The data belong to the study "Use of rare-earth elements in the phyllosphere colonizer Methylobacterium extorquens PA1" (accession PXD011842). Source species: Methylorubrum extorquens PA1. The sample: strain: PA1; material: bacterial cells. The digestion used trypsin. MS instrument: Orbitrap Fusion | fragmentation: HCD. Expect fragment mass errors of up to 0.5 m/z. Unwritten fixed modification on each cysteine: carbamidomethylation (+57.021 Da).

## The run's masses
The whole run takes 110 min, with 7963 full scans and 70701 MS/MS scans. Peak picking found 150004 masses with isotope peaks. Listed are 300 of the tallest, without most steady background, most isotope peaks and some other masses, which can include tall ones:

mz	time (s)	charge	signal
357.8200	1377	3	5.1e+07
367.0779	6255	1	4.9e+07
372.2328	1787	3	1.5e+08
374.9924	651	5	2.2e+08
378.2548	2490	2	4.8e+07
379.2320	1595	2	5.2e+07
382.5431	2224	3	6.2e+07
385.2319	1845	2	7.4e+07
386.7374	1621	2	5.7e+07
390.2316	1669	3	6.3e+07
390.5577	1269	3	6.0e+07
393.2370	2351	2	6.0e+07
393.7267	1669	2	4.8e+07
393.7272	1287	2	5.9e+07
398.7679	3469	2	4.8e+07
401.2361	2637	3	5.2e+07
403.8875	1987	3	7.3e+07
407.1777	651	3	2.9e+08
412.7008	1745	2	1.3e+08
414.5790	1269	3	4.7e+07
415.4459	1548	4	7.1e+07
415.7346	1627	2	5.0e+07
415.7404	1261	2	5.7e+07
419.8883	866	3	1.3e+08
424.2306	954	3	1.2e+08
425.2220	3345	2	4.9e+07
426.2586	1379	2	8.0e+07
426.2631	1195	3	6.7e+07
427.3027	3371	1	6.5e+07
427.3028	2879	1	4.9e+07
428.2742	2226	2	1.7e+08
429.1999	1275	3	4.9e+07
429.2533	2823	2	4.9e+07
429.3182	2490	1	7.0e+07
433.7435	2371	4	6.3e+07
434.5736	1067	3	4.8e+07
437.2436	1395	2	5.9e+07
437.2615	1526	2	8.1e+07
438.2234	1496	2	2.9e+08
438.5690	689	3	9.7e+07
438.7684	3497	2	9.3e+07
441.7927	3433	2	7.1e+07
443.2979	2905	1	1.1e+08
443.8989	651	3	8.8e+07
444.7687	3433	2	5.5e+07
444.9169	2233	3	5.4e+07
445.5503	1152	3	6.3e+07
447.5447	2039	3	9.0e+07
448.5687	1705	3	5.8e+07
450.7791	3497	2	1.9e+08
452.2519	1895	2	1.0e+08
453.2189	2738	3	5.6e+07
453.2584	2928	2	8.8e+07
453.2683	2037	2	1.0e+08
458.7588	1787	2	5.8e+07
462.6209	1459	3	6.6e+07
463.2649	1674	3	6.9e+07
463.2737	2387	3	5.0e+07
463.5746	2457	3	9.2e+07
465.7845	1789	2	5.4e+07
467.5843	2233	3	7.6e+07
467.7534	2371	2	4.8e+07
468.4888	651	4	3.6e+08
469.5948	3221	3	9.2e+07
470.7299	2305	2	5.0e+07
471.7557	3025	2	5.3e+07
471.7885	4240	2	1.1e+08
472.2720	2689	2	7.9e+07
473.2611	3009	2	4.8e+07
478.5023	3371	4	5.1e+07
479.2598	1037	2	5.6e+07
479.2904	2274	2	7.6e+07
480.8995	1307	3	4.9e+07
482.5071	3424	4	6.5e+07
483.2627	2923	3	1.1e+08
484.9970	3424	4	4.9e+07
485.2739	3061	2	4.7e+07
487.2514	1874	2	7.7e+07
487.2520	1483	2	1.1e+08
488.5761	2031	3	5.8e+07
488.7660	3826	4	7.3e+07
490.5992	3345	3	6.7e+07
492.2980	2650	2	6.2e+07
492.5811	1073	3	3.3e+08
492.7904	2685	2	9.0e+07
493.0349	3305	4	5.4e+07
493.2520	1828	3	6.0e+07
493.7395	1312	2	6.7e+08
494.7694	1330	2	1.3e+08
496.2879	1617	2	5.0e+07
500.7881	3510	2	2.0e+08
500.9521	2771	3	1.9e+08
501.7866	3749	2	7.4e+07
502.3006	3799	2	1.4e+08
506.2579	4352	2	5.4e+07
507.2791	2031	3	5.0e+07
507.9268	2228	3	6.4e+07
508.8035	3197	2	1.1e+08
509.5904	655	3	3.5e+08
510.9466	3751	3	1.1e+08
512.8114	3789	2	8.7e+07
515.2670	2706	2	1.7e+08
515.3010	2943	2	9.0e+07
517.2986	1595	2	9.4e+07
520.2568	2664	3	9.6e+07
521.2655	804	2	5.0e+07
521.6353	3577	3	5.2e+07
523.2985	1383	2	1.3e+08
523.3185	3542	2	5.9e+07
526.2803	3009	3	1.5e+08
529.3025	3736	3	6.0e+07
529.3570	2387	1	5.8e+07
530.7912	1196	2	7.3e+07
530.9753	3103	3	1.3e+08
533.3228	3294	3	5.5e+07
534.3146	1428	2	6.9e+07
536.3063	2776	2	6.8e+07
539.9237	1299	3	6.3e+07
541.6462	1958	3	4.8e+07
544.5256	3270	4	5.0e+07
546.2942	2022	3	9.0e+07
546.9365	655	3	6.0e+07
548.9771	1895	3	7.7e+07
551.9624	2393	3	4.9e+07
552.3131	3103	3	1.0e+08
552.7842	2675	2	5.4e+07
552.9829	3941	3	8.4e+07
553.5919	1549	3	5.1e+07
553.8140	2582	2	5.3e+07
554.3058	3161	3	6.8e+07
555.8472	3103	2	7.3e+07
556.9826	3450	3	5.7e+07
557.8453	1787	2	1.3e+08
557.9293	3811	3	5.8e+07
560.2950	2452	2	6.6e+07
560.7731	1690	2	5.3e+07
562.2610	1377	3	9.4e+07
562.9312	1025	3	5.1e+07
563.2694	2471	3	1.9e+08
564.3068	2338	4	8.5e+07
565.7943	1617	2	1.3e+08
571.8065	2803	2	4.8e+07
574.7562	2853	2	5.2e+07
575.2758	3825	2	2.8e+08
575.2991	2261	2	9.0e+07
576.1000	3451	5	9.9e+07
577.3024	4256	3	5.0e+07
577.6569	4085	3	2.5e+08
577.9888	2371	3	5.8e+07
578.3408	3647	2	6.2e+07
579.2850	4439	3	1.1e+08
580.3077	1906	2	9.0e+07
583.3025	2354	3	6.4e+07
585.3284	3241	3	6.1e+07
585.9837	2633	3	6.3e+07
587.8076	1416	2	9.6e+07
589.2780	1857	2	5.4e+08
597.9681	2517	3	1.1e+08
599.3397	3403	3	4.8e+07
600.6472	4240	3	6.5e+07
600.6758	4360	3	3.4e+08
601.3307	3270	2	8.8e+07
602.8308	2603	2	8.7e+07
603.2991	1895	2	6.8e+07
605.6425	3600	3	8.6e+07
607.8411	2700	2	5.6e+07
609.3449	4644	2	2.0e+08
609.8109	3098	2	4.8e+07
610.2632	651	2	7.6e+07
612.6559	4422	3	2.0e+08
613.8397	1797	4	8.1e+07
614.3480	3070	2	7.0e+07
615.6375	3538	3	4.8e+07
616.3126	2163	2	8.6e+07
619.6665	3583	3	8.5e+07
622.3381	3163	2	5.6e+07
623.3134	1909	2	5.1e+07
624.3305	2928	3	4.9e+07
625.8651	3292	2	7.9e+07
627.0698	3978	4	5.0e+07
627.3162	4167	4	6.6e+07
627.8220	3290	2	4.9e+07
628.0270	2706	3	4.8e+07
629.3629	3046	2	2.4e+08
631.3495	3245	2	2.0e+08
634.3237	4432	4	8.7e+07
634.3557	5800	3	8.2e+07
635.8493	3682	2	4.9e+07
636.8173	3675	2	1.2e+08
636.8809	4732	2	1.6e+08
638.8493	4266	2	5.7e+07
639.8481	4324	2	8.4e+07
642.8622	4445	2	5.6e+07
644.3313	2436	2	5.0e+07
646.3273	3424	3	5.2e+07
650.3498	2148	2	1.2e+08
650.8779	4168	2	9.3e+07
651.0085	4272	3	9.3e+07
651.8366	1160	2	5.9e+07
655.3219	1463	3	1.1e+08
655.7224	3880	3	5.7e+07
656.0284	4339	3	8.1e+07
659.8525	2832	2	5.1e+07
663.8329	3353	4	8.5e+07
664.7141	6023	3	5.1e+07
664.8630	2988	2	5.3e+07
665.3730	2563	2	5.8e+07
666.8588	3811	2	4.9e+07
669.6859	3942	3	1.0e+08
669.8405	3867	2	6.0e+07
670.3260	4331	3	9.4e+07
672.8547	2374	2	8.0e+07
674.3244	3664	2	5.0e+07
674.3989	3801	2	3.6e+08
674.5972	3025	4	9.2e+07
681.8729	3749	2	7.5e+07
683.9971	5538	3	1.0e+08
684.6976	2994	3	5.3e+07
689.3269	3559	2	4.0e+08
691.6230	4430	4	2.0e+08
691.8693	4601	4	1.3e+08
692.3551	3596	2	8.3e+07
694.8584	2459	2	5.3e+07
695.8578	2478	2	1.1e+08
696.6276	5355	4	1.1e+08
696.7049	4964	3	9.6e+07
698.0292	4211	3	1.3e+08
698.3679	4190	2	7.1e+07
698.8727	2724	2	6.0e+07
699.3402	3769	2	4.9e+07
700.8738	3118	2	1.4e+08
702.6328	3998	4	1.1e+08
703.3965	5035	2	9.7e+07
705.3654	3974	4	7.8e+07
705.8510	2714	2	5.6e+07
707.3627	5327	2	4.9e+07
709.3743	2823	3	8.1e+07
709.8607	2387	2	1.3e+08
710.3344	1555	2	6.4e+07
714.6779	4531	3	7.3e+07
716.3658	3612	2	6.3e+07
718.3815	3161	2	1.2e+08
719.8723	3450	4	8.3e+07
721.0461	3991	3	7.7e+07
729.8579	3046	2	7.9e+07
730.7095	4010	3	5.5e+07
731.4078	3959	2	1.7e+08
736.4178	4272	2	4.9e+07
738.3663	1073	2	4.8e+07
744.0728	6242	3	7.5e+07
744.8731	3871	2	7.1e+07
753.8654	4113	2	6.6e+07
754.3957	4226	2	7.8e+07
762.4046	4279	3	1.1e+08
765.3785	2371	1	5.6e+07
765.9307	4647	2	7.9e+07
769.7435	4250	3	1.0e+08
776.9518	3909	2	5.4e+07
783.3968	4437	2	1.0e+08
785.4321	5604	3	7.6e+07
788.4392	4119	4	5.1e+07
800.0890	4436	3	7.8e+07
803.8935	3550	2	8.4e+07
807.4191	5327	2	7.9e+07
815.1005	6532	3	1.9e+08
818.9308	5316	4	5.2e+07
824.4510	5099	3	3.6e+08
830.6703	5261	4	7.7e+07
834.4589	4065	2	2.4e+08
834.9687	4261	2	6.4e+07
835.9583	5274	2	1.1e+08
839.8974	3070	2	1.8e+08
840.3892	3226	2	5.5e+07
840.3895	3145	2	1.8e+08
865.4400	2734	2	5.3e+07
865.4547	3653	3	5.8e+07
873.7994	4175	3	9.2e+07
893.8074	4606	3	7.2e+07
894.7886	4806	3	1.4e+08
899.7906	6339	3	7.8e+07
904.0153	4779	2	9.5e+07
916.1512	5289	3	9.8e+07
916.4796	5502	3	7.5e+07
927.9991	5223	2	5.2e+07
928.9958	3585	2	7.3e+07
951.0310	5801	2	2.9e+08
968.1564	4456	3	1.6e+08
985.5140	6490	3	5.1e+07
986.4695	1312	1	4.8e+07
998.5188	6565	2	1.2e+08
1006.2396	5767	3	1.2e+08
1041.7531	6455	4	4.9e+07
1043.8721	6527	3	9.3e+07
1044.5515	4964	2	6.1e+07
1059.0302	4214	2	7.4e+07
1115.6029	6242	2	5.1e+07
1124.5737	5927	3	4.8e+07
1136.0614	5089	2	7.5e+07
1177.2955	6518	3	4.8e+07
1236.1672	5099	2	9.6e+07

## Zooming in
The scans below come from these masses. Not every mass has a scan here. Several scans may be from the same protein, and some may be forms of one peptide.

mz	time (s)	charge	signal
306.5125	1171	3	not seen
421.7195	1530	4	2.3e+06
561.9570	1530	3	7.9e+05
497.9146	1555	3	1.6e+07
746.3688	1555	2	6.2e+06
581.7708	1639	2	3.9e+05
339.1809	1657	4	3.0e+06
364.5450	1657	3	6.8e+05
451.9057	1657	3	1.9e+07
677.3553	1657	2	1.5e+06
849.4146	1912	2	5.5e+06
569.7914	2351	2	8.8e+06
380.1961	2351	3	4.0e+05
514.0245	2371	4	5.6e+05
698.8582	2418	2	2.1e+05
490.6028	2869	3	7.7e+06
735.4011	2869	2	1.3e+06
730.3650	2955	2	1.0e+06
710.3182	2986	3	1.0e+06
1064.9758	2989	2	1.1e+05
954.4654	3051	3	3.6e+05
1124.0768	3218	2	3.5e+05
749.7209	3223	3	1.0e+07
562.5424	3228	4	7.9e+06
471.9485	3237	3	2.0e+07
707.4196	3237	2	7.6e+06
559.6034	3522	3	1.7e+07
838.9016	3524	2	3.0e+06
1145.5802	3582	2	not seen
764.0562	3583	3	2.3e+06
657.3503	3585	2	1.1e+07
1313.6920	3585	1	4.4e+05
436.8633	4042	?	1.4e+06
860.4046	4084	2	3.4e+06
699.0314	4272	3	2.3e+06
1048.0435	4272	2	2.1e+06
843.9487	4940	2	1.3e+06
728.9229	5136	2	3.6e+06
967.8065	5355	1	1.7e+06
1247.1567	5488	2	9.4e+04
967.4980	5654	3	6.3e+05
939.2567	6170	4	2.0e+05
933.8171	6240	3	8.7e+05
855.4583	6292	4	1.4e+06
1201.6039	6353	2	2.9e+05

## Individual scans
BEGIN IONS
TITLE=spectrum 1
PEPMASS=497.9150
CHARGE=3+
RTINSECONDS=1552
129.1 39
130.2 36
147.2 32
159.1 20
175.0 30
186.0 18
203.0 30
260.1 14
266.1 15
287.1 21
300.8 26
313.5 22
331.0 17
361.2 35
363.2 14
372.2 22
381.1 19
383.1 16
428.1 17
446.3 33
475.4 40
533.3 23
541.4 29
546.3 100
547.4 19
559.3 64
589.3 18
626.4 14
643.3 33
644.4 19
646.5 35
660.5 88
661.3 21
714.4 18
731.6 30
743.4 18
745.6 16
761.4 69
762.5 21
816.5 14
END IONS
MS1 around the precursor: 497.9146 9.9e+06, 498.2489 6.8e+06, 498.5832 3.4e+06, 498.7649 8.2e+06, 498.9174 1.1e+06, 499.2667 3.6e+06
Interpreted peaks:
147.2,y1
260.1,y2
361.2,y3
475.4,y4
546.3,y5
660.5,y6
731.6,y7
203.0,b2
446.3,b4
559.3,b5
646.5,b6
761.4,b7
381.1,b7²⁺
129.1,y1-H2O
541.4,b5-H2O
743.4,b7-H2O
372.2,b7-H2O²⁺
175.0,a2
331.0,y6²⁺ or b3
547.4,y5 isotope
661.3,y6 isotope
762.5,b7 isotope
Peptide: DSKDLSDANANTLK (0.99)
From: ATP synthase subunit alpha (atpA, A9W2R3, Methylorubrum extorquens)

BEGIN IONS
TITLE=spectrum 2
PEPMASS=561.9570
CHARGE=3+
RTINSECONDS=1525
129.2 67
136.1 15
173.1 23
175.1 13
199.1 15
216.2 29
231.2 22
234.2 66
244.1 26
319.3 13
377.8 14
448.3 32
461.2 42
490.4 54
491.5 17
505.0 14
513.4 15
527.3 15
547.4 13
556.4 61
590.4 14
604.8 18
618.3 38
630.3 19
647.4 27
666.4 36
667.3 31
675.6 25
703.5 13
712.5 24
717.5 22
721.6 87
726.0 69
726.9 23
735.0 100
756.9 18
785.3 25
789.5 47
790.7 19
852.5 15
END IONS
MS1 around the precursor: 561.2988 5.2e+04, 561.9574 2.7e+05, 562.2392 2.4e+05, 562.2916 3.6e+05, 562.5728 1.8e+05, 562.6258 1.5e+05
Interpreted peaks:
234.2,y2
175.1,y3²⁺
675.6,y6
789.5,y7
666.4,y11²⁺
735.0,y12²⁺
490.4,y12³⁺
216.2,b2
448.3,b7²⁺
590.4,b10²⁺
726.0,b12²⁺
129.2,y1-H2O
199.1,b2-NH3
556.4,p-H2O³⁺
790.7,y7 isotope
Peptide: SKHQDWLNAVRDSK (0.99)
From: ATP synthase subunit alpha (atpA, A9W2R3, Methylorubrum extorquens)

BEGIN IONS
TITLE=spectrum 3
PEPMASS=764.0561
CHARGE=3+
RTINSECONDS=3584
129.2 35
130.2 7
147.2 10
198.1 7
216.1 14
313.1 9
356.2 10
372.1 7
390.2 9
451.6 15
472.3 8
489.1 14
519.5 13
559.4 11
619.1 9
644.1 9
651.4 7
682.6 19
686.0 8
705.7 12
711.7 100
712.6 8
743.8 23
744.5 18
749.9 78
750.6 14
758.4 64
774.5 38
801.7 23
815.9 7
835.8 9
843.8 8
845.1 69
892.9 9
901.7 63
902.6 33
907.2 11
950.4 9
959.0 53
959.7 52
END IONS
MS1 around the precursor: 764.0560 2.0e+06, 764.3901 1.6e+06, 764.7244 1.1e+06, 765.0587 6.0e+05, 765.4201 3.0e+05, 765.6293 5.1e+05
Interpreted peaks:
147.2,y1
390.2,y4
774.5,y8
902.6,y9
651.4,y13²⁺
743.8,y15²⁺
801.7,y16²⁺
845.1,y17²⁺
901.7,y18²⁺
959.0,y19²⁺
489.1,b4
129.2,y1-H2O
372.1,y4-H2O
356.2,b3-H2O
749.9,b14-H2O²⁺
686.0,b13-H2O²⁺ or b20-H2O³⁺
758.4,p-H2O³⁺
Peptide: DSK[Carbamyl]DLSDANANTLKGVVEATAK (0.45); or [Carbamyl]-DSKDLSDANANTLKGVVEATAK (0.30)
From: ATP synthase subunit alpha (atpA, A9W2R3, Methylorubrum extorquens), if the peptide is right

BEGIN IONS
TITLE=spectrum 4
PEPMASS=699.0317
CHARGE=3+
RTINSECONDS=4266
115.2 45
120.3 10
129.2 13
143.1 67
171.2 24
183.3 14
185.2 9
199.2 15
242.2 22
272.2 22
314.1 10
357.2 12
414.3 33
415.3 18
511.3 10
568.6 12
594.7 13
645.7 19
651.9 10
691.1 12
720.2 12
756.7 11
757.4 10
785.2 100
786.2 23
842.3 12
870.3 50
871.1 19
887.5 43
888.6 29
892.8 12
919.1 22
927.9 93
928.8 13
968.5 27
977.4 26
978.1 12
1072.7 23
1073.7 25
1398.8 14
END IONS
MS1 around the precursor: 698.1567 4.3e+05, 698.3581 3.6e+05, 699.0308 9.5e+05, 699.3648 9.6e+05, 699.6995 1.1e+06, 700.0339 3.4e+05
Interpreted peaks:
887.5,y8
1072.7,y10
594.7,y11²⁺
756.7,y14²⁺
785.2,y15²⁺
870.3,y17²⁺
927.9,y18²⁺
977.4,y19²⁺
651.9,y19³⁺
143.1,b1
242.2,b2
357.2,b3
414.3,b4
115.2,a1
888.6,y8 isotope
Peptide: [Carbamyl]-VVDGLGNPIDGKGPIQSTER (0.85)
From: ATP synthase subunit alpha (atpA, A9W2R3, Methylorubrum extorquens)

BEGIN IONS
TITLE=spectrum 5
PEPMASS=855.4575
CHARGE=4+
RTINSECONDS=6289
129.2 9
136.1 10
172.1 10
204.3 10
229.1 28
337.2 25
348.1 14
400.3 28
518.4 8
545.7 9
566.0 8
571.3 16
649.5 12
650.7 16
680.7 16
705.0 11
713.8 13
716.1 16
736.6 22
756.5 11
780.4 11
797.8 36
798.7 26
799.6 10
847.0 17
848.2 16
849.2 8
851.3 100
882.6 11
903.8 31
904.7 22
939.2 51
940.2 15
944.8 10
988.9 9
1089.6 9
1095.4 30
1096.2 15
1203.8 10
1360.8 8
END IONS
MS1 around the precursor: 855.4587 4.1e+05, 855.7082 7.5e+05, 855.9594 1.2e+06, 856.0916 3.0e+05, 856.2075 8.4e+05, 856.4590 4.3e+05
Interpreted peaks:
204.3,y2
400.3,y4
756.5,y7
1089.6,y10
1203.8,y11
680.7,y13²⁺
716.1,y14²⁺
797.8,y15²⁺
903.8,y17²⁺
939.2,y18²⁺
988.9,y19²⁺
944.8,y26³⁺
129.2,y1-H2O
337.2,b3-NH3
571.3,b5-NH3
780.4,b7-H2O
851.3,p-H2O⁴⁺
136.1,immonium Y
Peptide: QPQFSPLKMEEQVAVIYAGVNGYLDKLPVGK (0.90)
From: ATP synthase subunit alpha (atpA, A9W2R3, Methylorubrum extorquens)

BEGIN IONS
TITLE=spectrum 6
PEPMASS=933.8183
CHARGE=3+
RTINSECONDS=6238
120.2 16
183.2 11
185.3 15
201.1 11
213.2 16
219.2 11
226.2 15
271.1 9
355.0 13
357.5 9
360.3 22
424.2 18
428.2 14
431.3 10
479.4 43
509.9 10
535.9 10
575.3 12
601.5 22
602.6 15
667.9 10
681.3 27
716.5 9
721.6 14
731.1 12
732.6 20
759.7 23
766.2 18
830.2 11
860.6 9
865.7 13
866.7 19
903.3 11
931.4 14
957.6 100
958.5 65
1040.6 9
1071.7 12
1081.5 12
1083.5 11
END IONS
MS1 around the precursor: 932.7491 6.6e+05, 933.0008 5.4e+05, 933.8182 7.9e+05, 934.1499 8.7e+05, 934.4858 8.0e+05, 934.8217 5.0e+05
Interpreted peaks:
601.5,y5
732.6,y6
860.6,y7
957.6,y8
479.4,y8²⁺
535.9,y9²⁺
213.2,b2
360.3,b3
766.2,b13²⁺
830.2,b14²⁺
865.7,b15²⁺
721.6,b12-H2O²⁺
185.3,a2
120.2,immonium F
958.5,y8 isotope
Peptide: VLFVLENFCHTVAQALPQMPSLER (0.90)
From: Long-chain-fatty-acid--CoA ligase (BK022_19075, A0A1S1P2B6, Methylorubrum extorquens)

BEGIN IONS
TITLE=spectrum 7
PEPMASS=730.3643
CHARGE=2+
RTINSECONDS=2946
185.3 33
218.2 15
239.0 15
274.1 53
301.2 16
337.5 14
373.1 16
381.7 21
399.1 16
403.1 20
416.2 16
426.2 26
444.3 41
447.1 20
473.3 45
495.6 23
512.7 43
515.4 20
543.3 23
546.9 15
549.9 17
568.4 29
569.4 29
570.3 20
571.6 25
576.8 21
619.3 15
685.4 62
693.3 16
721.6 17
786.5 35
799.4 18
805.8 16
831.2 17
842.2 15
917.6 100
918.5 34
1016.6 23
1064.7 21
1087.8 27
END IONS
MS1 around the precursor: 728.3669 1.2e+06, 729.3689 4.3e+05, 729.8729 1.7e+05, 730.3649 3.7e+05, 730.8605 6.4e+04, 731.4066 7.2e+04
Interpreted peaks:
473.3,y4
685.4,y6
786.5,y7
917.6,y8
1016.6,y9
1087.8,y10
274.1,b3
373.1,b4
444.3,b5
543.3,b6
426.2,b5-H2O
515.4,a6
416.2,y3 or a5
721.6,p-H2O²⁺
918.5,y8 isotope
Peptide: TGDVAVMTPDGQIR (0.99)
From: Long-chain-fatty-acid--CoA ligase (BK022_19075, A0A1S1P2B6, Methylorubrum extorquens)

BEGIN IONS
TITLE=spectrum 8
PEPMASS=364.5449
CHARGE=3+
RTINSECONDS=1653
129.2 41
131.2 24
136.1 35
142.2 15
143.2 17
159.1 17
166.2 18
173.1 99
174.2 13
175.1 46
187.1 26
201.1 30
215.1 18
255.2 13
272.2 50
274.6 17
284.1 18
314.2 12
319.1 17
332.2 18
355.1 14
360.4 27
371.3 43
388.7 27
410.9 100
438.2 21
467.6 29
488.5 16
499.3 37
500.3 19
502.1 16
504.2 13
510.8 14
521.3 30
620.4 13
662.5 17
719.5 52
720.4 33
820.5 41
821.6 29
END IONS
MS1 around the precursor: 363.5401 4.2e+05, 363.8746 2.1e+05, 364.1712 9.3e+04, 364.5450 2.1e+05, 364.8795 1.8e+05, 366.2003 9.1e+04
Interpreted peaks:
175.1,y1
371.3,y3
499.3,y4
662.5,y5
332.2,y5²⁺
719.5,y6
360.4,y6²⁺
467.6,y8²⁺
510.8,y9²⁺
159.1,b2
355.1,b4-H2O
255.2,y2-NH3 or b3-NH3
272.2,y2 or b3
410.9,y7²⁺ or b8²⁺
820.5,y7 or b8
136.1,immonium Y
Peptide: ASLTGYKVPR (0.99)
From: Long-chain-fatty-acid--CoA ligase (BK022_19075, A0A1S1P2B6, Methylorubrum extorquens)

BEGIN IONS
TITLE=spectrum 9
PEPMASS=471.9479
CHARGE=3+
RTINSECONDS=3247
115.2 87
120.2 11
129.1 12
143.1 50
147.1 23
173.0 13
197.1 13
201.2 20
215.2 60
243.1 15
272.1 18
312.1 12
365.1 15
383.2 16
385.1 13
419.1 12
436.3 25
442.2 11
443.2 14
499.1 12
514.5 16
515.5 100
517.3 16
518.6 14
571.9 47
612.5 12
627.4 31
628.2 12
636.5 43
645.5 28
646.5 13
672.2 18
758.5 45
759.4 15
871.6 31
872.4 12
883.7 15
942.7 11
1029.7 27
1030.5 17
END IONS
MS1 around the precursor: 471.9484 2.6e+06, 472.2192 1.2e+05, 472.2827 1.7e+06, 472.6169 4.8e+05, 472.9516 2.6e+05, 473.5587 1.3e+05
Interpreted peaks:
147.1,y1
517.3,y4
645.5,y5
758.5,y6
871.6,y7
436.3,y7²⁺
942.7,y8
1029.7,y9
515.5,y9²⁺
571.9,y10²⁺
636.5,y11²⁺
672.2,y12²⁺
143.1,b2
272.1,b3
129.1,y1-H2O
243.1,y2-NH3
115.2,a2
385.1,b4 or b8²⁺
627.4,y5-H2O or y11-H2O²⁺
646.5,y5 isotope
759.4,y6 isotope
872.4,y7 isotope
Peptide: AAEISAILKEQIK (0.99)
From: ATP synthase subunit alpha (atpA, A9W2R3, Methylorubrum extorquens)

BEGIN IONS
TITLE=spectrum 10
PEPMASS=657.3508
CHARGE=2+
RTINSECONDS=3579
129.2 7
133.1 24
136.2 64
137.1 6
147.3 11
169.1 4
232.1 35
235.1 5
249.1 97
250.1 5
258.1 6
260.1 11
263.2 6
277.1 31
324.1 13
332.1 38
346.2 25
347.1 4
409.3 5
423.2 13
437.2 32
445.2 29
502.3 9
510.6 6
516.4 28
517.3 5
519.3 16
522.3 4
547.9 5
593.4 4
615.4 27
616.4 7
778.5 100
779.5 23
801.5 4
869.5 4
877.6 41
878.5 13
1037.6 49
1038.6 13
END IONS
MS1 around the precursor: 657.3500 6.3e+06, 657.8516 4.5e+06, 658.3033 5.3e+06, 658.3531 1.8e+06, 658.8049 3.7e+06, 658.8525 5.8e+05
Interpreted peaks:
147.3,y1
332.1,y3
445.2,y4
516.4,y5
615.4,y6
778.5,y7
877.6,y8
1037.6,y9
277.1,b2
437.2,b3
869.5,b7
129.2,y1-H2O
258.1,y2-NH3
249.1,a2
409.3,a3
519.3,y9²⁺ or b4-NH3
136.2,immonium Y
517.3,y5 isotope
616.4,y6 isotope
779.5,y7 isotope
878.5,y8 isotope
1038.6,y9 isotope
Peptide: LYCVYVAIGQK (0.99)
From: ATP synthase subunit alpha (atpA, A9W2R3, Methylorubrum extorquens)

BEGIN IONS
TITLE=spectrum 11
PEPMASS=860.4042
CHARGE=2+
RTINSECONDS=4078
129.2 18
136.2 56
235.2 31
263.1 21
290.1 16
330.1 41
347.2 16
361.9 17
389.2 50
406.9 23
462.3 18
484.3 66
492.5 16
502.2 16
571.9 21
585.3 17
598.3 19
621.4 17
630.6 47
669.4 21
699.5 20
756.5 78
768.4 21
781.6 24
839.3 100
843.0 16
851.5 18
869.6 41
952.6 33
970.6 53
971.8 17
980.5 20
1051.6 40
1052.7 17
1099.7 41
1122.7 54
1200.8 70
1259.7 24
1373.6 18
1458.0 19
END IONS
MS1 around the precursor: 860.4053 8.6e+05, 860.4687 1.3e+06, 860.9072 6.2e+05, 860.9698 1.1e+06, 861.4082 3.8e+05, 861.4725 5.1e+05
Interpreted peaks:
347.2,y3
462.3,y4
839.3,y7
952.6,y8
1051.6,y9
1122.7,y10
1259.7,y11
630.6,y11²⁺
781.6,y14²⁺
330.1,b3
598.3,b5
669.4,b6
768.4,b7
980.5,b9
1373.6,b12
129.2,y1-H2O
851.5,p-H2O²⁺
136.2,immonium Y
1052.7,y9 isotope
Peptide: [Carbamyl]-DNGMHAVIVYDDLSK (0.80)
From: ATP synthase subunit alpha (atpA, A9W2R3, Methylorubrum extorquens), if the peptide is right

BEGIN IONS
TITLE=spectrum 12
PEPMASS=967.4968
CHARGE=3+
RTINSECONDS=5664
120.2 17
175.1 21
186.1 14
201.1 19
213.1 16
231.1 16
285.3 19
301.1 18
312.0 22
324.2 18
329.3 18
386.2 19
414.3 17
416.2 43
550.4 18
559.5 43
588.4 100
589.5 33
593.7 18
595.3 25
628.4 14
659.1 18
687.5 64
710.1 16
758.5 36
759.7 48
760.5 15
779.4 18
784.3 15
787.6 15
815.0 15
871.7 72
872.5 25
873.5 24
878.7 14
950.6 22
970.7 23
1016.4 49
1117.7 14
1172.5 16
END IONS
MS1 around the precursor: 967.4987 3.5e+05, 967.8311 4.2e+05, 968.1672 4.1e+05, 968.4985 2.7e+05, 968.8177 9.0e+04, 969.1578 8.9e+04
Interpreted peaks:
175.1,y1
416.2,y4
588.4,y6
687.5,y7
758.5,y8
871.7,y9
970.7,y10
301.1,b2
414.3,b3
1117.7,b9
559.5,b9²⁺
759.7,b13²⁺
815.0,b14-H2O²⁺
386.2,a3
120.2,immonium F
589.5,y6 isotope
872.5,y9 isotope
Peptide: [Carbamyl]-EQIKNFGQEAEVTEVGQVLAVGDGIAR (0.75)
From: ATP synthase subunit alpha (atpA, A9W2R3, Methylorubrum extorquens), if the peptide is right

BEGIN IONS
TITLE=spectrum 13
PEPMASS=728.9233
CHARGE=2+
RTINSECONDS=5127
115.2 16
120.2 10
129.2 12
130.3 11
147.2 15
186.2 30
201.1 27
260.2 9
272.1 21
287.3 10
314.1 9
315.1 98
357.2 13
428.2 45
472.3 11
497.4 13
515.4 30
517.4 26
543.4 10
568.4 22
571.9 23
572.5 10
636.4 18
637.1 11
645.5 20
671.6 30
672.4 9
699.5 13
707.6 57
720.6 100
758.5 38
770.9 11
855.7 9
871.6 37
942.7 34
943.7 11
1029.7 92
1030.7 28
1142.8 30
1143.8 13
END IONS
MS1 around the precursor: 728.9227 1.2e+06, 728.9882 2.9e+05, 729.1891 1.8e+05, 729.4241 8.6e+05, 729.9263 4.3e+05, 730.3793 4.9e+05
Against scan 9, this peptide measures about 43.01 Da heavier. The peaks in common include that scan's y4, y5, y6, y7, y8, y9, y10²⁺ and y11²⁺. Moved by the same mass: scan 9's b2 to 186.2, b3 to 315.1.
Interpreted peaks:
147.2,y1
260.2,y2
517.4,y4
645.5,y5
758.5,y6
871.6,y7
942.7,y8
1029.7,y9
1142.8,y10
571.9,y10²⁺
636.4,y11²⁺
115.2,b1
186.2,b2
315.1,b3
428.2,b4
699.5,b7
129.2,y1-H2O
497.4,b5-H2O
568.4,b6-H2O
287.3,a3
515.4,b5 or y9²⁺
943.7,y8 isotope
1030.7,y9 isotope
1143.8,y10 isotope
Peptide: [Carbamyl]-AAEISAILKEQIK (0.90)
From: ATP synthase subunit alpha (atpA, A9W2R3, Methylorubrum extorquens)

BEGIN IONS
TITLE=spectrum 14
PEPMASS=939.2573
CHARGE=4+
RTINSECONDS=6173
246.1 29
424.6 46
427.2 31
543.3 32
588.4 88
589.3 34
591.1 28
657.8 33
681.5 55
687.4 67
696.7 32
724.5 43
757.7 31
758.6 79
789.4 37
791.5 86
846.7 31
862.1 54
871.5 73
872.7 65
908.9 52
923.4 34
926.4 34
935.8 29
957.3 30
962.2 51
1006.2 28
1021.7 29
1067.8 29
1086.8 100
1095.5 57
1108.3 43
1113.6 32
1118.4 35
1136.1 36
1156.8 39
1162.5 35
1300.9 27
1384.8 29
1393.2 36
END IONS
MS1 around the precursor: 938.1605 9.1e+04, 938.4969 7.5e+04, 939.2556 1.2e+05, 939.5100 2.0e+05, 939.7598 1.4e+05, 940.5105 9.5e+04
Interpreted peaks:
246.1,y2
588.4,y6
687.4,y7
758.6,y8
871.5,y9
957.3,y19²⁺
1300.9,y25²⁺
543.3,b6
657.8,b18³⁺
681.5,b19³⁺
724.5,b20³⁺
757.7,b21³⁺
791.5,b22³⁺
1393.2,b26²⁺
962.2,b27³⁺
589.3,y6 isotope
Peptide: AAEISAILKEQIKNFGQEAEVTEVGQVLAVGDGIAR (0.90)
From: ATP synthase subunit alpha (atpA, A9W2R3, Methylorubrum extorquens)

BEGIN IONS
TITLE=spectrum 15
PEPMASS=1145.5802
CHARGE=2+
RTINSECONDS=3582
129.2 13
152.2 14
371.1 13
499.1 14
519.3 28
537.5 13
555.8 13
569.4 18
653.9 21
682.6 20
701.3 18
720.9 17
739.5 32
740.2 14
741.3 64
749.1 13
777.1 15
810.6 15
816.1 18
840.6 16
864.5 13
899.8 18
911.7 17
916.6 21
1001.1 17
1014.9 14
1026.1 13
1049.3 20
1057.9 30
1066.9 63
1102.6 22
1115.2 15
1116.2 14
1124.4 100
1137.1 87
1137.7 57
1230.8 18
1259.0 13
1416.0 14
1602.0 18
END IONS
Interpreted peaks:
519.3,y5
1230.8,y12
1416.0,y14
1602.0,y16
1066.9,y21²⁺
129.2,y1-H2O
1057.9,y21-H2O²⁺
1137.1,p-H2O²⁺
Peptide: [Carbamyl]-DSKDLSDANANTLKGVVEATAK (0.25)
From: ATP synthase subunit alpha (atpA, A9W2R3, Methylorubrum extorquens), if the peptide is right

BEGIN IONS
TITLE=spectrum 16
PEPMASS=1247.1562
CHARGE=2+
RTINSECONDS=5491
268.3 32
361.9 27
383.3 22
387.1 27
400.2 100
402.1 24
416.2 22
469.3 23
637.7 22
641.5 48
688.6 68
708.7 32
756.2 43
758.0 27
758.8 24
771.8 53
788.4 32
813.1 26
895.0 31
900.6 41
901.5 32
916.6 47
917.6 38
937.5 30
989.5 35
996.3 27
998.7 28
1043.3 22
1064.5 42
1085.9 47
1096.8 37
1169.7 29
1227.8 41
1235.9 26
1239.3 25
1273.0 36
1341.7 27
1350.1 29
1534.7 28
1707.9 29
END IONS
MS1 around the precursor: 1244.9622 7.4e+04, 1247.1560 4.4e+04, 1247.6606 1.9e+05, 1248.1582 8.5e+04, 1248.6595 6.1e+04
Interpreted peaks:
400.2,y4
641.5,y6
900.6,b8
383.3,y4-NH3
1341.7,y13-H2O
361.9,a3
Peptide: MEEQVAVIYAGVNGYLDKLPVGK (0.60)
From: ATP synthase subunit alpha (atpA, A9W2R3, Methylorubrum extorquens), if the peptide is right

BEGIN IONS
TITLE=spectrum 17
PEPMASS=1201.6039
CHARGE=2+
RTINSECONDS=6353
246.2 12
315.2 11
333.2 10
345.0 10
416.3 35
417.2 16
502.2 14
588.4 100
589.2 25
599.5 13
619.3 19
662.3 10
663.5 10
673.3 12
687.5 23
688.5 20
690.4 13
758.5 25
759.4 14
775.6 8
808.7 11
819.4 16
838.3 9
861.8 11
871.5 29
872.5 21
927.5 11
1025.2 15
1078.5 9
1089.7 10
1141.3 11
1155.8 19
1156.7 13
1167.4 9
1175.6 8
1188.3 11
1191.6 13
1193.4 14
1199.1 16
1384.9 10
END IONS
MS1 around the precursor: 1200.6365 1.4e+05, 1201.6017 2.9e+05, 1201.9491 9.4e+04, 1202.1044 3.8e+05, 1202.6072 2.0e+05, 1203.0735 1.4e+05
Interpreted peaks:
246.2,y2
416.3,y4
588.4,y6
687.5,y7
758.5,y8
871.5,y9
1155.8,y12
619.3,b5
690.4,b6
819.4,b7
673.3,b6-NH3
662.3,a6
589.2,y6 isotope
759.4,y8 isotope
1156.7,y12 isotope
Peptide: [Carbamyl]-NFGQEAEVTEVGQVLAVGDGIAR (0.30)
From: ATP synthase subunit alpha (atpA, A9W2R3, Methylorubrum extorquens), if the peptide is right

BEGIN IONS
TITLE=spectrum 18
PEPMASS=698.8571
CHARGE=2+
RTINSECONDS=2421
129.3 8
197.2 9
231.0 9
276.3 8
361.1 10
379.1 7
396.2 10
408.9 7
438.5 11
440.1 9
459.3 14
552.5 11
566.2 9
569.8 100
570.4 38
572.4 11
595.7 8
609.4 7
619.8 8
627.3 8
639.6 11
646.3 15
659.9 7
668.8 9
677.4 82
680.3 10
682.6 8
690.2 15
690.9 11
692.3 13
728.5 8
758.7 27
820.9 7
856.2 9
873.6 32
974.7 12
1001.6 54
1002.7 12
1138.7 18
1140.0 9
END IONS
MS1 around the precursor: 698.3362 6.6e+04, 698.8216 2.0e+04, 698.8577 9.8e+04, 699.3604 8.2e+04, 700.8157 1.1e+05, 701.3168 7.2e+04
Interpreted peaks:
459.3,y4
572.4,y5
758.7,y6
873.6,y7
1001.6,y8
1138.7,y9
569.8,y9²⁺
396.2,b3
690.2,p-H2O²⁺
1002.7,y8 isotope
Peptide: [Carbamyl]-SKHQDWLNAVR (0.60); or SK[Carbamyl]HQDWLNAVR (0.20)
From: ATP synthase subunit alpha (atpA, A9W2R3, Methylorubrum extorquens), if the peptide is right

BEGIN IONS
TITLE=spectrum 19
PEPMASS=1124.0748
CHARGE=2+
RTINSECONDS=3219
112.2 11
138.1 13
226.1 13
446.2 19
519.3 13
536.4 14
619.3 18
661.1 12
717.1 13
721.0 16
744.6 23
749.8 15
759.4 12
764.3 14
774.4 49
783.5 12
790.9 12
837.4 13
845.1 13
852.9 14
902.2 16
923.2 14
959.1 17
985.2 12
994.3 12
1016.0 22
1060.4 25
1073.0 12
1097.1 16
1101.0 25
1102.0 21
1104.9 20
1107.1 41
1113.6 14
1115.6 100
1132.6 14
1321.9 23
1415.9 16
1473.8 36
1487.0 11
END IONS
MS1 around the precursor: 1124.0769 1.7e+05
Against scan 1, the neutral mass is about 755.41 Da heavier. Recurring here: that scan's b4. Moved by the same mass: scan 1's y6 to 1415.9 (y14 here), y7 to 1487.0 (y15 here).
Interpreted peaks:
519.3,y5
774.4,y8
1415.9,y14
1487.0,y15
845.1,y17²⁺
959.1,y19²⁺
446.2,b4
1473.8,b14
1113.6,b11-H2O
Peptide: DSKDLSDANANTLKGVVEATAK (0.90)
From: ATP synthase subunit alpha (atpA, A9W2R3, Methylorubrum extorquens)

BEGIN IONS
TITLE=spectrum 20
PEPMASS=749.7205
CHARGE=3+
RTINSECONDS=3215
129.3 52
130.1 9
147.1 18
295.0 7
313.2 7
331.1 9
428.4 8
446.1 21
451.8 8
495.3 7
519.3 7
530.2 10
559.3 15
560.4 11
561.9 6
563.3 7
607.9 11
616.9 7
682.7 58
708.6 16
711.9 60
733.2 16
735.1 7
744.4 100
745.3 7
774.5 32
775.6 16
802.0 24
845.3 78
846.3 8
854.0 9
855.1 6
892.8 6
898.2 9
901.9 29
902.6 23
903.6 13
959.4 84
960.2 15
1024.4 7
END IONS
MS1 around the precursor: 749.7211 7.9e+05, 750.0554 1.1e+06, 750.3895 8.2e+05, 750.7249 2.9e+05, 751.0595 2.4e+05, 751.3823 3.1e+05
Same neutral mass as scan 19, at another charge and at about the same time. Recurring here: scan 19's b4, y5, y8, y17²⁺ and y19²⁺.
Interpreted peaks:
147.1,y1
519.3,y5
774.5,y8
451.8,y9²⁺
708.6,y14²⁺
845.3,y17²⁺
901.9,y18²⁺
959.4,y19²⁺
682.7,y20³⁺
331.1,b3
446.1,b4
559.3,b5
616.9,b12²⁺
129.3,y1-H2O
735.1,y15-H2O²⁺
313.2,b3-H2O
428.4,b4-H2O
607.9,b12-H2O²⁺
775.6,y8 isotope
Peptide: DSKDLSDANANTLKGVVEATAK (0.90)
From: ATP synthase subunit alpha (atpA, A9W2R3, Methylorubrum extorquens)

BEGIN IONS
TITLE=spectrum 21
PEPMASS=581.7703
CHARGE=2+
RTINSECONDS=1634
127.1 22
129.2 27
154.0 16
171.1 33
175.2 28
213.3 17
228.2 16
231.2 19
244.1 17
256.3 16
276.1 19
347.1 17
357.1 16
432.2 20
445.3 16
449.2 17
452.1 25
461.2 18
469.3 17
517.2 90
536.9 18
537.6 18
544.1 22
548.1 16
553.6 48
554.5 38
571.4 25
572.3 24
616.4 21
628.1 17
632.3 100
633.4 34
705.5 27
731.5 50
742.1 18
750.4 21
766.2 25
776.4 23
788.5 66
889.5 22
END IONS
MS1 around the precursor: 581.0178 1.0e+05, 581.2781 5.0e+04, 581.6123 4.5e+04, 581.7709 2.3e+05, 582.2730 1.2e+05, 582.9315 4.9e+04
Interpreted peaks:
175.2,y1
517.2,y5
632.3,y6
731.5,y7
788.5,y8
889.5,y9
445.3,y9²⁺
553.6,y11²⁺
432.2,b5
127.1,b2-H2O
357.1,b4-H2O
347.1,y3 or a4
633.4,y6 isotope
Peptide: GSETGVDGIGDR (0.99)
From: Long-chain-fatty-acid--CoA ligase (BK022_19075, A0A1S1P2B6, Methylorubrum extorquens)

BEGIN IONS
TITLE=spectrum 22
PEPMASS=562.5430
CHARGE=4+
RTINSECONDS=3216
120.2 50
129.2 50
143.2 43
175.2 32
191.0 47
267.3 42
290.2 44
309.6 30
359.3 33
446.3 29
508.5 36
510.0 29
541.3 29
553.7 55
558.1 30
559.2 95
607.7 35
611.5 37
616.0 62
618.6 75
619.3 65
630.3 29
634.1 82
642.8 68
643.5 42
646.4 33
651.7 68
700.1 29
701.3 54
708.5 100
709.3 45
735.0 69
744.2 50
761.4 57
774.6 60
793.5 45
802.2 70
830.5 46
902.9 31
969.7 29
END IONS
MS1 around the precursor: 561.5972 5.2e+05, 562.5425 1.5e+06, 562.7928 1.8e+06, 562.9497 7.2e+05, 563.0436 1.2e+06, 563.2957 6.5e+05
Same neutral mass as scan 20, at another charge and at about the same time. Shared peaks include scan 20's b4, y8 and y14²⁺.
Interpreted peaks:
618.6,y6
309.6,y6²⁺
774.6,y8
902.9,y9
616.0,y12²⁺
651.7,y13²⁺
708.5,y14²⁺
744.2,y15²⁺
446.3,b4
646.4,b6
761.4,b7
701.3,b21³⁺
129.2,y1-H2O
541.3,b5-H2O
175.2,a2
559.2,y11²⁺ or b5
Peptide: DSKDLSDANANTLKGVVEATAK (0.99)
From: ATP synthase subunit alpha (atpA, A9W2R3, Methylorubrum extorquens)

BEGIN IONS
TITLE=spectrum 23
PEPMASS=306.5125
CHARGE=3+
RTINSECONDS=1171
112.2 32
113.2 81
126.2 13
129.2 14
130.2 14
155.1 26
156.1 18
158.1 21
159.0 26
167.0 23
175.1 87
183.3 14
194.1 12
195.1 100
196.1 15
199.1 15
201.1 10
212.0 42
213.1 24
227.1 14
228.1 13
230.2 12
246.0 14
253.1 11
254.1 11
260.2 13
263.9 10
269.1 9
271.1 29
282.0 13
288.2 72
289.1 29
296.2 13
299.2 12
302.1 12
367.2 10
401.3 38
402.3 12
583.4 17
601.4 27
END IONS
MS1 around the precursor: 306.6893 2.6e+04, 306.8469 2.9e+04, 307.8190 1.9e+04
Interpreted peaks: no assignments
Peptide: no reliable match

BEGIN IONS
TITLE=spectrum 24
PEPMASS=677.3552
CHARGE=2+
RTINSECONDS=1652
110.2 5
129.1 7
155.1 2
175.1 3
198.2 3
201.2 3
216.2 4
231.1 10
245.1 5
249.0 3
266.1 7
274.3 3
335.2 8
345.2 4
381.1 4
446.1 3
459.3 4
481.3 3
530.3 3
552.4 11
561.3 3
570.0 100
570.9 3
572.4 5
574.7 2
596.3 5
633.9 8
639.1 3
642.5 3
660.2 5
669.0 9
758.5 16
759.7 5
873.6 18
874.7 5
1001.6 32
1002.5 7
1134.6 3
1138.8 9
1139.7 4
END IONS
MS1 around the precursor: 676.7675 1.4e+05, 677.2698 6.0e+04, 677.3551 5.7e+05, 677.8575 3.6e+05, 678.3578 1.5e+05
Against scan 2, this peptide measures about 330.15 Da lighter. Shared peaks include scan 2's b2. Moved by the same mass, divided by the ion's charge: scan 2's y6 to 345.2 (y3 here), y7 to 459.3 (y4 here), y12²⁺ to 570.0 (y9²⁺ here).
Interpreted peaks:
175.1,y1
274.3,y2
345.2,y3
459.3,y4
572.4,y5
758.5,y6
873.6,y7
1001.6,y8
1138.8,y9
570.0,y9²⁺
633.9,y10²⁺
216.2,b2
481.3,b4
596.3,b5
198.2,b2-H2O
335.2,b3-H2O
110.2,immonium H
759.7,y6 isotope
874.7,y7 isotope
1002.5,y8 isotope
1139.7,y9 isotope
Peptide: SKHQDWLNAVR (0.99)
From: ATP synthase subunit alpha (atpA, A9W2R3, Methylorubrum extorquens)

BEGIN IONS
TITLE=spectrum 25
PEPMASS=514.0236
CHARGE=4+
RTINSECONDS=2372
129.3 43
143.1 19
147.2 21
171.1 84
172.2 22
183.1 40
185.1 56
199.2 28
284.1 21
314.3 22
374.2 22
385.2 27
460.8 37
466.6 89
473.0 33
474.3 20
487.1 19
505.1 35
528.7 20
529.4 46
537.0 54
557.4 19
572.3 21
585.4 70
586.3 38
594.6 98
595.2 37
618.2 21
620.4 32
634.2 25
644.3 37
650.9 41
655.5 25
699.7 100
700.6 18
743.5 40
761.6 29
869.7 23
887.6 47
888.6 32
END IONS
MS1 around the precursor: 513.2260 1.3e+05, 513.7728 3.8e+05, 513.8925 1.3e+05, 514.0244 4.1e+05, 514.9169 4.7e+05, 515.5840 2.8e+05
Interpreted peaks:
620.4,y5
887.6,y8
537.0,y10²⁺
594.6,y11²⁺
650.9,y12²⁺
699.7,y13²⁺
199.2,b2
314.3,b3
655.5,b7
474.3,y4-H2O
171.1,a2
888.6,y8 isotope
Peptide: VVDGLGNPIDGKGPIQSTER as its M+1 isotope (0.90)
From: ATP synthase subunit alpha (atpA, A9W2R3, Methylorubrum extorquens)

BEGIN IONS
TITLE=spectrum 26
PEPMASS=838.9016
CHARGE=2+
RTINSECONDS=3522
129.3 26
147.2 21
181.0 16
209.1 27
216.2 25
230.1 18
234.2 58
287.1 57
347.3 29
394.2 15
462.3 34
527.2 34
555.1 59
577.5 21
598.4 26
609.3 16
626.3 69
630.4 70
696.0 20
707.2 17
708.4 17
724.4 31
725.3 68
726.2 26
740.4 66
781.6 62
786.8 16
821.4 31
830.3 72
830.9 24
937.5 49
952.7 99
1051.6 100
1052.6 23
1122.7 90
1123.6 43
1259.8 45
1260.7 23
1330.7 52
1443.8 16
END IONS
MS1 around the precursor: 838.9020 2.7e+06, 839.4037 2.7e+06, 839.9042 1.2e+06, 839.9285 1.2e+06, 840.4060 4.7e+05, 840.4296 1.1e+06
Interpreted peaks:
147.2,y1
234.2,y2
347.3,y3
462.3,y4
577.5,y5
740.4,y6
952.7,y8
1051.6,y9
1122.7,y10
1259.8,y11
630.4,y11²⁺
696.0,y12²⁺
724.4,y13²⁺
781.6,y14²⁺
230.1,b2
287.1,b3
626.3,b6
725.3,b7
937.5,b9
1330.7,b12
1443.8,b13
129.3,y1-H2O
216.2,y2-H2O
609.3,b6-NH3
708.4,b7-NH3
821.4,b8-NH3
527.2,a5
598.4,a6
830.3,p-H2O²⁺
726.2,b7 isotope
1052.6,y9 isotope
1123.6,y10 isotope
1260.7,y11 isotope
Peptide: DNGMHAVIVYDDLSK (0.99)
From: ATP synthase subunit alpha (atpA, A9W2R3, Methylorubrum extorquens)

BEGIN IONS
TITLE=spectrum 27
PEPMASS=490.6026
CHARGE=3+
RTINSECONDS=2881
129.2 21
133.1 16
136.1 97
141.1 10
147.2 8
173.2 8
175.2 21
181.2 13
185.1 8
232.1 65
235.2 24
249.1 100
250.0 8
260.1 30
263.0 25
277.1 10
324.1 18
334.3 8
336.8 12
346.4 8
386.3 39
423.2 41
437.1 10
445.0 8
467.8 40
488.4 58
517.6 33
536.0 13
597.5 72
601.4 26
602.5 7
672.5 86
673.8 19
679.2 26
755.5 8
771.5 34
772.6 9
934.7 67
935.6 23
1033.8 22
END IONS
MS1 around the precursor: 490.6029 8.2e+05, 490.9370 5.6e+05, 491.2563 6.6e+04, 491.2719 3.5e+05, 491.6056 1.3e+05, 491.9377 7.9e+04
Against scan 10, the neutral mass is about 156.10 Da heavier. Recurring here: scan 10's b2 and b3. Moved by the same mass: that scan's y3 to 488.4 (y4 here), y4 to 601.4 (y5 here), y5 to 672.5 (y6 here), y6 to 771.5 (y7 here), y7 to 934.7 (y8 here).
Interpreted peaks:
175.2,y1
488.4,y4
601.4,y5
672.5,y6
336.8,y6²⁺
771.5,y7
386.3,y7²⁺
934.7,y8
467.8,y8²⁺
1033.8,y9
517.6,y9²⁺
597.5,y10²⁺
679.2,y11²⁺
277.1,b2
437.1,b3
249.1,a2
136.1,immonium Y
602.5,y5 isotope
772.6,y7 isotope
935.6,y8 isotope
Peptide: LYCVYVAIGQKR (0.99)
From: ATP synthase subunit alpha (atpA, A9W2R3, Methylorubrum extorquens)

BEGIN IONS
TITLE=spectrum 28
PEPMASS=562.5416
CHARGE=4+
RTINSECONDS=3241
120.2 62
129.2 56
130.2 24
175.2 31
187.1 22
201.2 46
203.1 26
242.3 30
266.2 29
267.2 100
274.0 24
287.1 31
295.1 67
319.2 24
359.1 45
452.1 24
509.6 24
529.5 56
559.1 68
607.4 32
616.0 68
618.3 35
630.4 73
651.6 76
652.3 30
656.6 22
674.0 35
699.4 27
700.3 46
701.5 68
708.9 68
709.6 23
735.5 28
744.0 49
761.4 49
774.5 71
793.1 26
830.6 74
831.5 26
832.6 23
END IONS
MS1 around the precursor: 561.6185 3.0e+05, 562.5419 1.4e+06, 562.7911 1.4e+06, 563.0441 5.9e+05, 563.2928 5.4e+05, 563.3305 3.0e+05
Same neutral mass as scan 20, in a different charge state and at about the same time. The peaks in common include that scan's y8, y9²⁺ and y14²⁺.
Interpreted peaks:
319.2,y3
618.3,y6
774.5,y8
452.1,y9²⁺
616.0,y12²⁺
651.6,y13²⁺
708.9,y14²⁺
744.0,y15²⁺
203.1,b2
761.4,b7
509.6,b10²⁺
129.2,y1-H2O
175.2,a2
559.1,y11²⁺ or b5
699.4,y7-H2O or y14-H2O²⁺
Peptide: DSKDLSDANANTLKGVVEATAK (0.99)
From: ATP synthase subunit alpha (atpA, A9W2R3, Methylorubrum extorquens)

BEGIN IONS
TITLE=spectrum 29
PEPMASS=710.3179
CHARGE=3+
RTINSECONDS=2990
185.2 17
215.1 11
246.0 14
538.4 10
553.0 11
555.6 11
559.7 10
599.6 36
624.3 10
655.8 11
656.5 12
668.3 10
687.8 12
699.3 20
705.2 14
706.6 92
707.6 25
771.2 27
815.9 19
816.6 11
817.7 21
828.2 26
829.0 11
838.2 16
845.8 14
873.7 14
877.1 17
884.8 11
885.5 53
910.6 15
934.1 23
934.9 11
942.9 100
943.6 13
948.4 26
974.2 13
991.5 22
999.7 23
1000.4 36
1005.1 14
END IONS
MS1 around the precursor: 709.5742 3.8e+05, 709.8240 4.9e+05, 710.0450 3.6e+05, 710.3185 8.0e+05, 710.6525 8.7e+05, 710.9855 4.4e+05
Interpreted peaks:
599.6,y10²⁺
655.8,y11²⁺
706.6,y12²⁺
828.2,y14²⁺
884.8,y15²⁺
942.9,y16²⁺
999.7,y17²⁺
246.0,b2
559.7,b10²⁺
771.2,y13²⁺ or b13²⁺
Peptide: MNDNNETLSVYEMEAGRR (0.99)
From: DUF3035 domain-containing protein (KEC54_13090, A0AAX3WLR7, Methylorubrum extorquens)

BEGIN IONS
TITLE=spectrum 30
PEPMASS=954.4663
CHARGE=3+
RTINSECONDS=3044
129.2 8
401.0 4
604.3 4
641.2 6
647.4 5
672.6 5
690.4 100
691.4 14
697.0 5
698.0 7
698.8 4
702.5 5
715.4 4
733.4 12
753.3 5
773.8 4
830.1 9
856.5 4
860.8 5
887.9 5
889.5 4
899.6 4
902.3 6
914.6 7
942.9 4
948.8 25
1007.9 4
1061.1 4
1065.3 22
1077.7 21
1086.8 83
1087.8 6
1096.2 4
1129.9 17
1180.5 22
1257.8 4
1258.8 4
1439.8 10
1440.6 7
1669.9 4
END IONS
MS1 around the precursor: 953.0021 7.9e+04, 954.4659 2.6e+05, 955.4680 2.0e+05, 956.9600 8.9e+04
Interpreted peaks:
690.4,y6
1065.3,y19²⁺
1129.9,y20²⁺
1180.5,y21²⁺
830.1,y22³⁺
604.3,b6
733.4,b7
1086.8,b20²⁺
715.4,b7-H2O
899.6,b9-H2O
1077.7,b20-H2O²⁺
948.8,p-H2O³⁺
691.4,y6 isotope
Peptide: GTTDKTEPSLVEPDRDTLTDPPTGYR (0.90)
From: DUF3035 domain-containing protein (KEC54_13090, A0AAX3WLR7, Methylorubrum extorquens)

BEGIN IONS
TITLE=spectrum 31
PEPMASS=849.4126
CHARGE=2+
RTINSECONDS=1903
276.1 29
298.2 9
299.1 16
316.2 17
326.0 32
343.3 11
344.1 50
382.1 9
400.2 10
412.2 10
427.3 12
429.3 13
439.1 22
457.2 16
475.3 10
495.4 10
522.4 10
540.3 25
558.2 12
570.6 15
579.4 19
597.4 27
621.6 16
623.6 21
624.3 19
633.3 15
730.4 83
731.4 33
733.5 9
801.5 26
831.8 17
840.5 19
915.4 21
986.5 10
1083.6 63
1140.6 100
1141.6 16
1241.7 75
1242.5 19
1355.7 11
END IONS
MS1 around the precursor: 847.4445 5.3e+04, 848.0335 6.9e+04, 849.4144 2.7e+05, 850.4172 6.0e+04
Interpreted peaks:
276.1,y2
633.3,y6
730.4,y7
801.5,y8
915.4,y9
986.5,y10
1083.6,y11
1140.6,y12
1241.7,y13
621.6,y13²⁺
344.1,b5
457.2,b6
326.0,b5-H2O
439.1,b6-H2O
540.3,b7-H2O
597.4,b8-H2O
316.2,a5
429.3,a6
558.2,b7 or y5-H2O
840.5,p-H2O²⁺
731.4,y7 isotope
1141.6,y12 isotope
1242.5,y13 isotope
Peptide: SGAGALTGPANAPGQGDTR (0.70); or AGAGSLTGPANAPGQGDTR (0.20)

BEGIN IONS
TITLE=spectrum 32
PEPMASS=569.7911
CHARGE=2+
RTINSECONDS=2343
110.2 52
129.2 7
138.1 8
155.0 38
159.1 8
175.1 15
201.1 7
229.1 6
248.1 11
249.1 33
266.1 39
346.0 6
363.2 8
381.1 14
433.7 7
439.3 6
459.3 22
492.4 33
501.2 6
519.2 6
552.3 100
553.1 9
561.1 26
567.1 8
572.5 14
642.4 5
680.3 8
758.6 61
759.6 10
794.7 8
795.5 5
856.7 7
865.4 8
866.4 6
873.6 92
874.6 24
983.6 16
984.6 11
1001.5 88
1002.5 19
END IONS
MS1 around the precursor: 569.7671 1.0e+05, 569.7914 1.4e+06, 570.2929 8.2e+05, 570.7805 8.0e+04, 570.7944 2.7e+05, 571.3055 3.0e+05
Relative to scan 24, this peptide measures about 215.13 Da lighter. Shared peaks include that scan's y1, y4, y5, y6, y7 and y8. Moved by the same mass: that scan's b4 to 266.1 (b2 here), b5 to 381.1 (b3 here).
Interpreted peaks:
175.1,y1
459.3,y4
572.5,y5
758.6,y6
873.6,y7
1001.5,y8
501.2,y8²⁺
266.1,b2
381.1,b3
567.1,b4
680.3,b5
865.4,b7
856.7,y7-NH3
983.6,y8-H2O
248.1,b2-H2O
249.1,b2-NH3
363.2,b3-H2O
561.1,p-H2O²⁺
159.1,immonium W
759.6,y6 isotope
866.4,b7 isotope
874.6,y7 isotope
984.6,y8-H2O isotope
1002.5,y8 isotope
Peptide: HQDWLNAVR (0.99)
From: ATP synthase subunit alpha (atpA, A9W2R3, Methylorubrum extorquens)

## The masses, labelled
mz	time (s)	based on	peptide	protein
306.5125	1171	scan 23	not assigned	-
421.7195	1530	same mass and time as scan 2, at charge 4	SKHQDWLNAVRDSK	atpA
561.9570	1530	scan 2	SKHQDWLNAVRDSK	atpA
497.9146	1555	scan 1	DSKDLSDANANTLK	atpA
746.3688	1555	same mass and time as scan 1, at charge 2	DSKDLSDANANTLK	atpA
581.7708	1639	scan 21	GSETGVDGIGDR	Long-chain-fatty-acid--CoA ligase (A0A1S1P2B6)
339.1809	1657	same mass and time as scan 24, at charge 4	SKHQDWLNAVR	atpA
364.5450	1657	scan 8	ASLTGYKVPR	Long-chain-fatty-acid--CoA ligase (A0A1S1P2B6)
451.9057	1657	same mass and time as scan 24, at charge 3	SKHQDWLNAVR	atpA
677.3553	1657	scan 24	SKHQDWLNAVR	atpA
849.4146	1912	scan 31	SGAGALTGPANAPGQGDTR (uncertain)	-
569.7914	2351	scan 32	HQDWLNAVR	atpA
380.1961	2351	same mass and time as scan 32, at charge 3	HQDWLNAVR	atpA
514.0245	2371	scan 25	VVDGLGNPIDGKGPIQSTER as its M+1 isotope	atpA
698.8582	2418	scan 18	[Carbamyl]-SKHQDWLNAVR (uncertain)	atpA, if the peptide is right
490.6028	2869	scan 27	LYCVYVAIGQKR	atpA
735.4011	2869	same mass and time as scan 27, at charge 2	LYCVYVAIGQKR	atpA
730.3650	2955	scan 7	TGDVAVMTPDGQIR	Long-chain-fatty-acid--CoA ligase (A0A1S1P2B6)
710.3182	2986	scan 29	MNDNNETLSVYEMEAGRR	DUF3035 domain-containing protein (A0AAX3WLR7)
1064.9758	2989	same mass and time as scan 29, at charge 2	MNDNNETLSVYEMEAGRR	DUF3035 domain-containing protein (A0AAX3WLR7)
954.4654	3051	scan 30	GTTDKTEPSLVEPDRDTLTDPPTGYR	DUF3035 domain-containing protein (A0AAX3WLR7)
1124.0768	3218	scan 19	DSKDLSDANANTLKGVVEATAK	atpA
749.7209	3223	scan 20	DSKDLSDANANTLKGVVEATAK	atpA
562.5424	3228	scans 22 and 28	DSKDLSDANANTLKGVVEATAK	atpA
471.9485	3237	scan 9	AAEISAILKEQIK	atpA
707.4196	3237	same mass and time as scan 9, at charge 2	AAEISAILKEQIK	atpA
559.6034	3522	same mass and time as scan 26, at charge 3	DNGMHAVIVYDDLSK	atpA
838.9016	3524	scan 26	DNGMHAVIVYDDLSK	atpA
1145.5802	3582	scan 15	[Carbamyl]-DSKDLSDANANTLKGVVEATAK (only a guess)	atpA, if the peptide is right
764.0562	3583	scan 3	DSK[Carbamyl]DLSDANANTLKGVVEATAK (only a guess)	atpA, if the peptide is right
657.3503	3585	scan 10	LYCVYVAIGQK	atpA
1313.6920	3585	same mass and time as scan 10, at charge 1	LYCVYVAIGQK	atpA
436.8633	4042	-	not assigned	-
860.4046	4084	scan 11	[Carbamyl]-DNGMHAVIVYDDLSK (uncertain)	atpA, if the peptide is right
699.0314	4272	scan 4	[Carbamyl]-VVDGLGNPIDGKGPIQSTER	atpA
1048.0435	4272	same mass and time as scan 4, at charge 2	[Carbamyl]-VVDGLGNPIDGKGPIQSTER	atpA
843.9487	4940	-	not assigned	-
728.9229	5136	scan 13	[Carbamyl]-AAEISAILKEQIK	atpA
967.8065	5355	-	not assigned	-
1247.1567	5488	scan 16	MEEQVAVIYAGVNGYLDKLPVGK (uncertain)	atpA, if the peptide is right
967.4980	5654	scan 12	[Carbamyl]-EQIKNFGQEAEVTEVGQVLAVGDGIAR (uncertain)	atpA, if the peptide is right
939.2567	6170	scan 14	AAEISAILKEQIKNFGQEAEVTEVGQVLAVGDGIAR	atpA
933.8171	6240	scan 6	VLFVLENFCHTVAQALPQMPSLER	Long-chain-fatty-acid--CoA ligase (A0A1S1P2B6)
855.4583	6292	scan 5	QPQFSPLKMEEQVAVIYAGVNGYLDKLPVGK	atpA
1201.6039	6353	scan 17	[Carbamyl]-NFGQEAEVTEVGQVLAVGDGIAR (only a guess)	atpA, if the peptide is right

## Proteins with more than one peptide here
- Scans 1, 2, 4, 5, 9, 10, 13, 14, 19, 20, 22, 24, 25, 26, 27, 28 and 32: 12 peptides of ATP synthase subunit alpha (atpA, A9W2R3, Methylorubrum extorquens). These scans cover residues 5-40, 107-126, 199-210, 259-273, 430-460 and 474-506 of its 509 residues. Scans 3, 11, 12, 15, 16, 17 and 18 may belong here too.
- Scans 6, 7, 8 and 21: 4 peptides of Long-chain-fatty-acid--CoA ligase (BK022_19075, A0A1S1P2B6, Methylorubrum extorquens). These scans cover residues 82-93, 141-164, 457-470 and 540-549 of its 578 residues.
- Scans 29 and 30: 2 peptides of DUF3035 domain-containing protein (KEC54_13090, A0AAX3WLR7, Methylorubrum extorquens). These scans cover residues 124-141 and 173-198 of its 234 residues.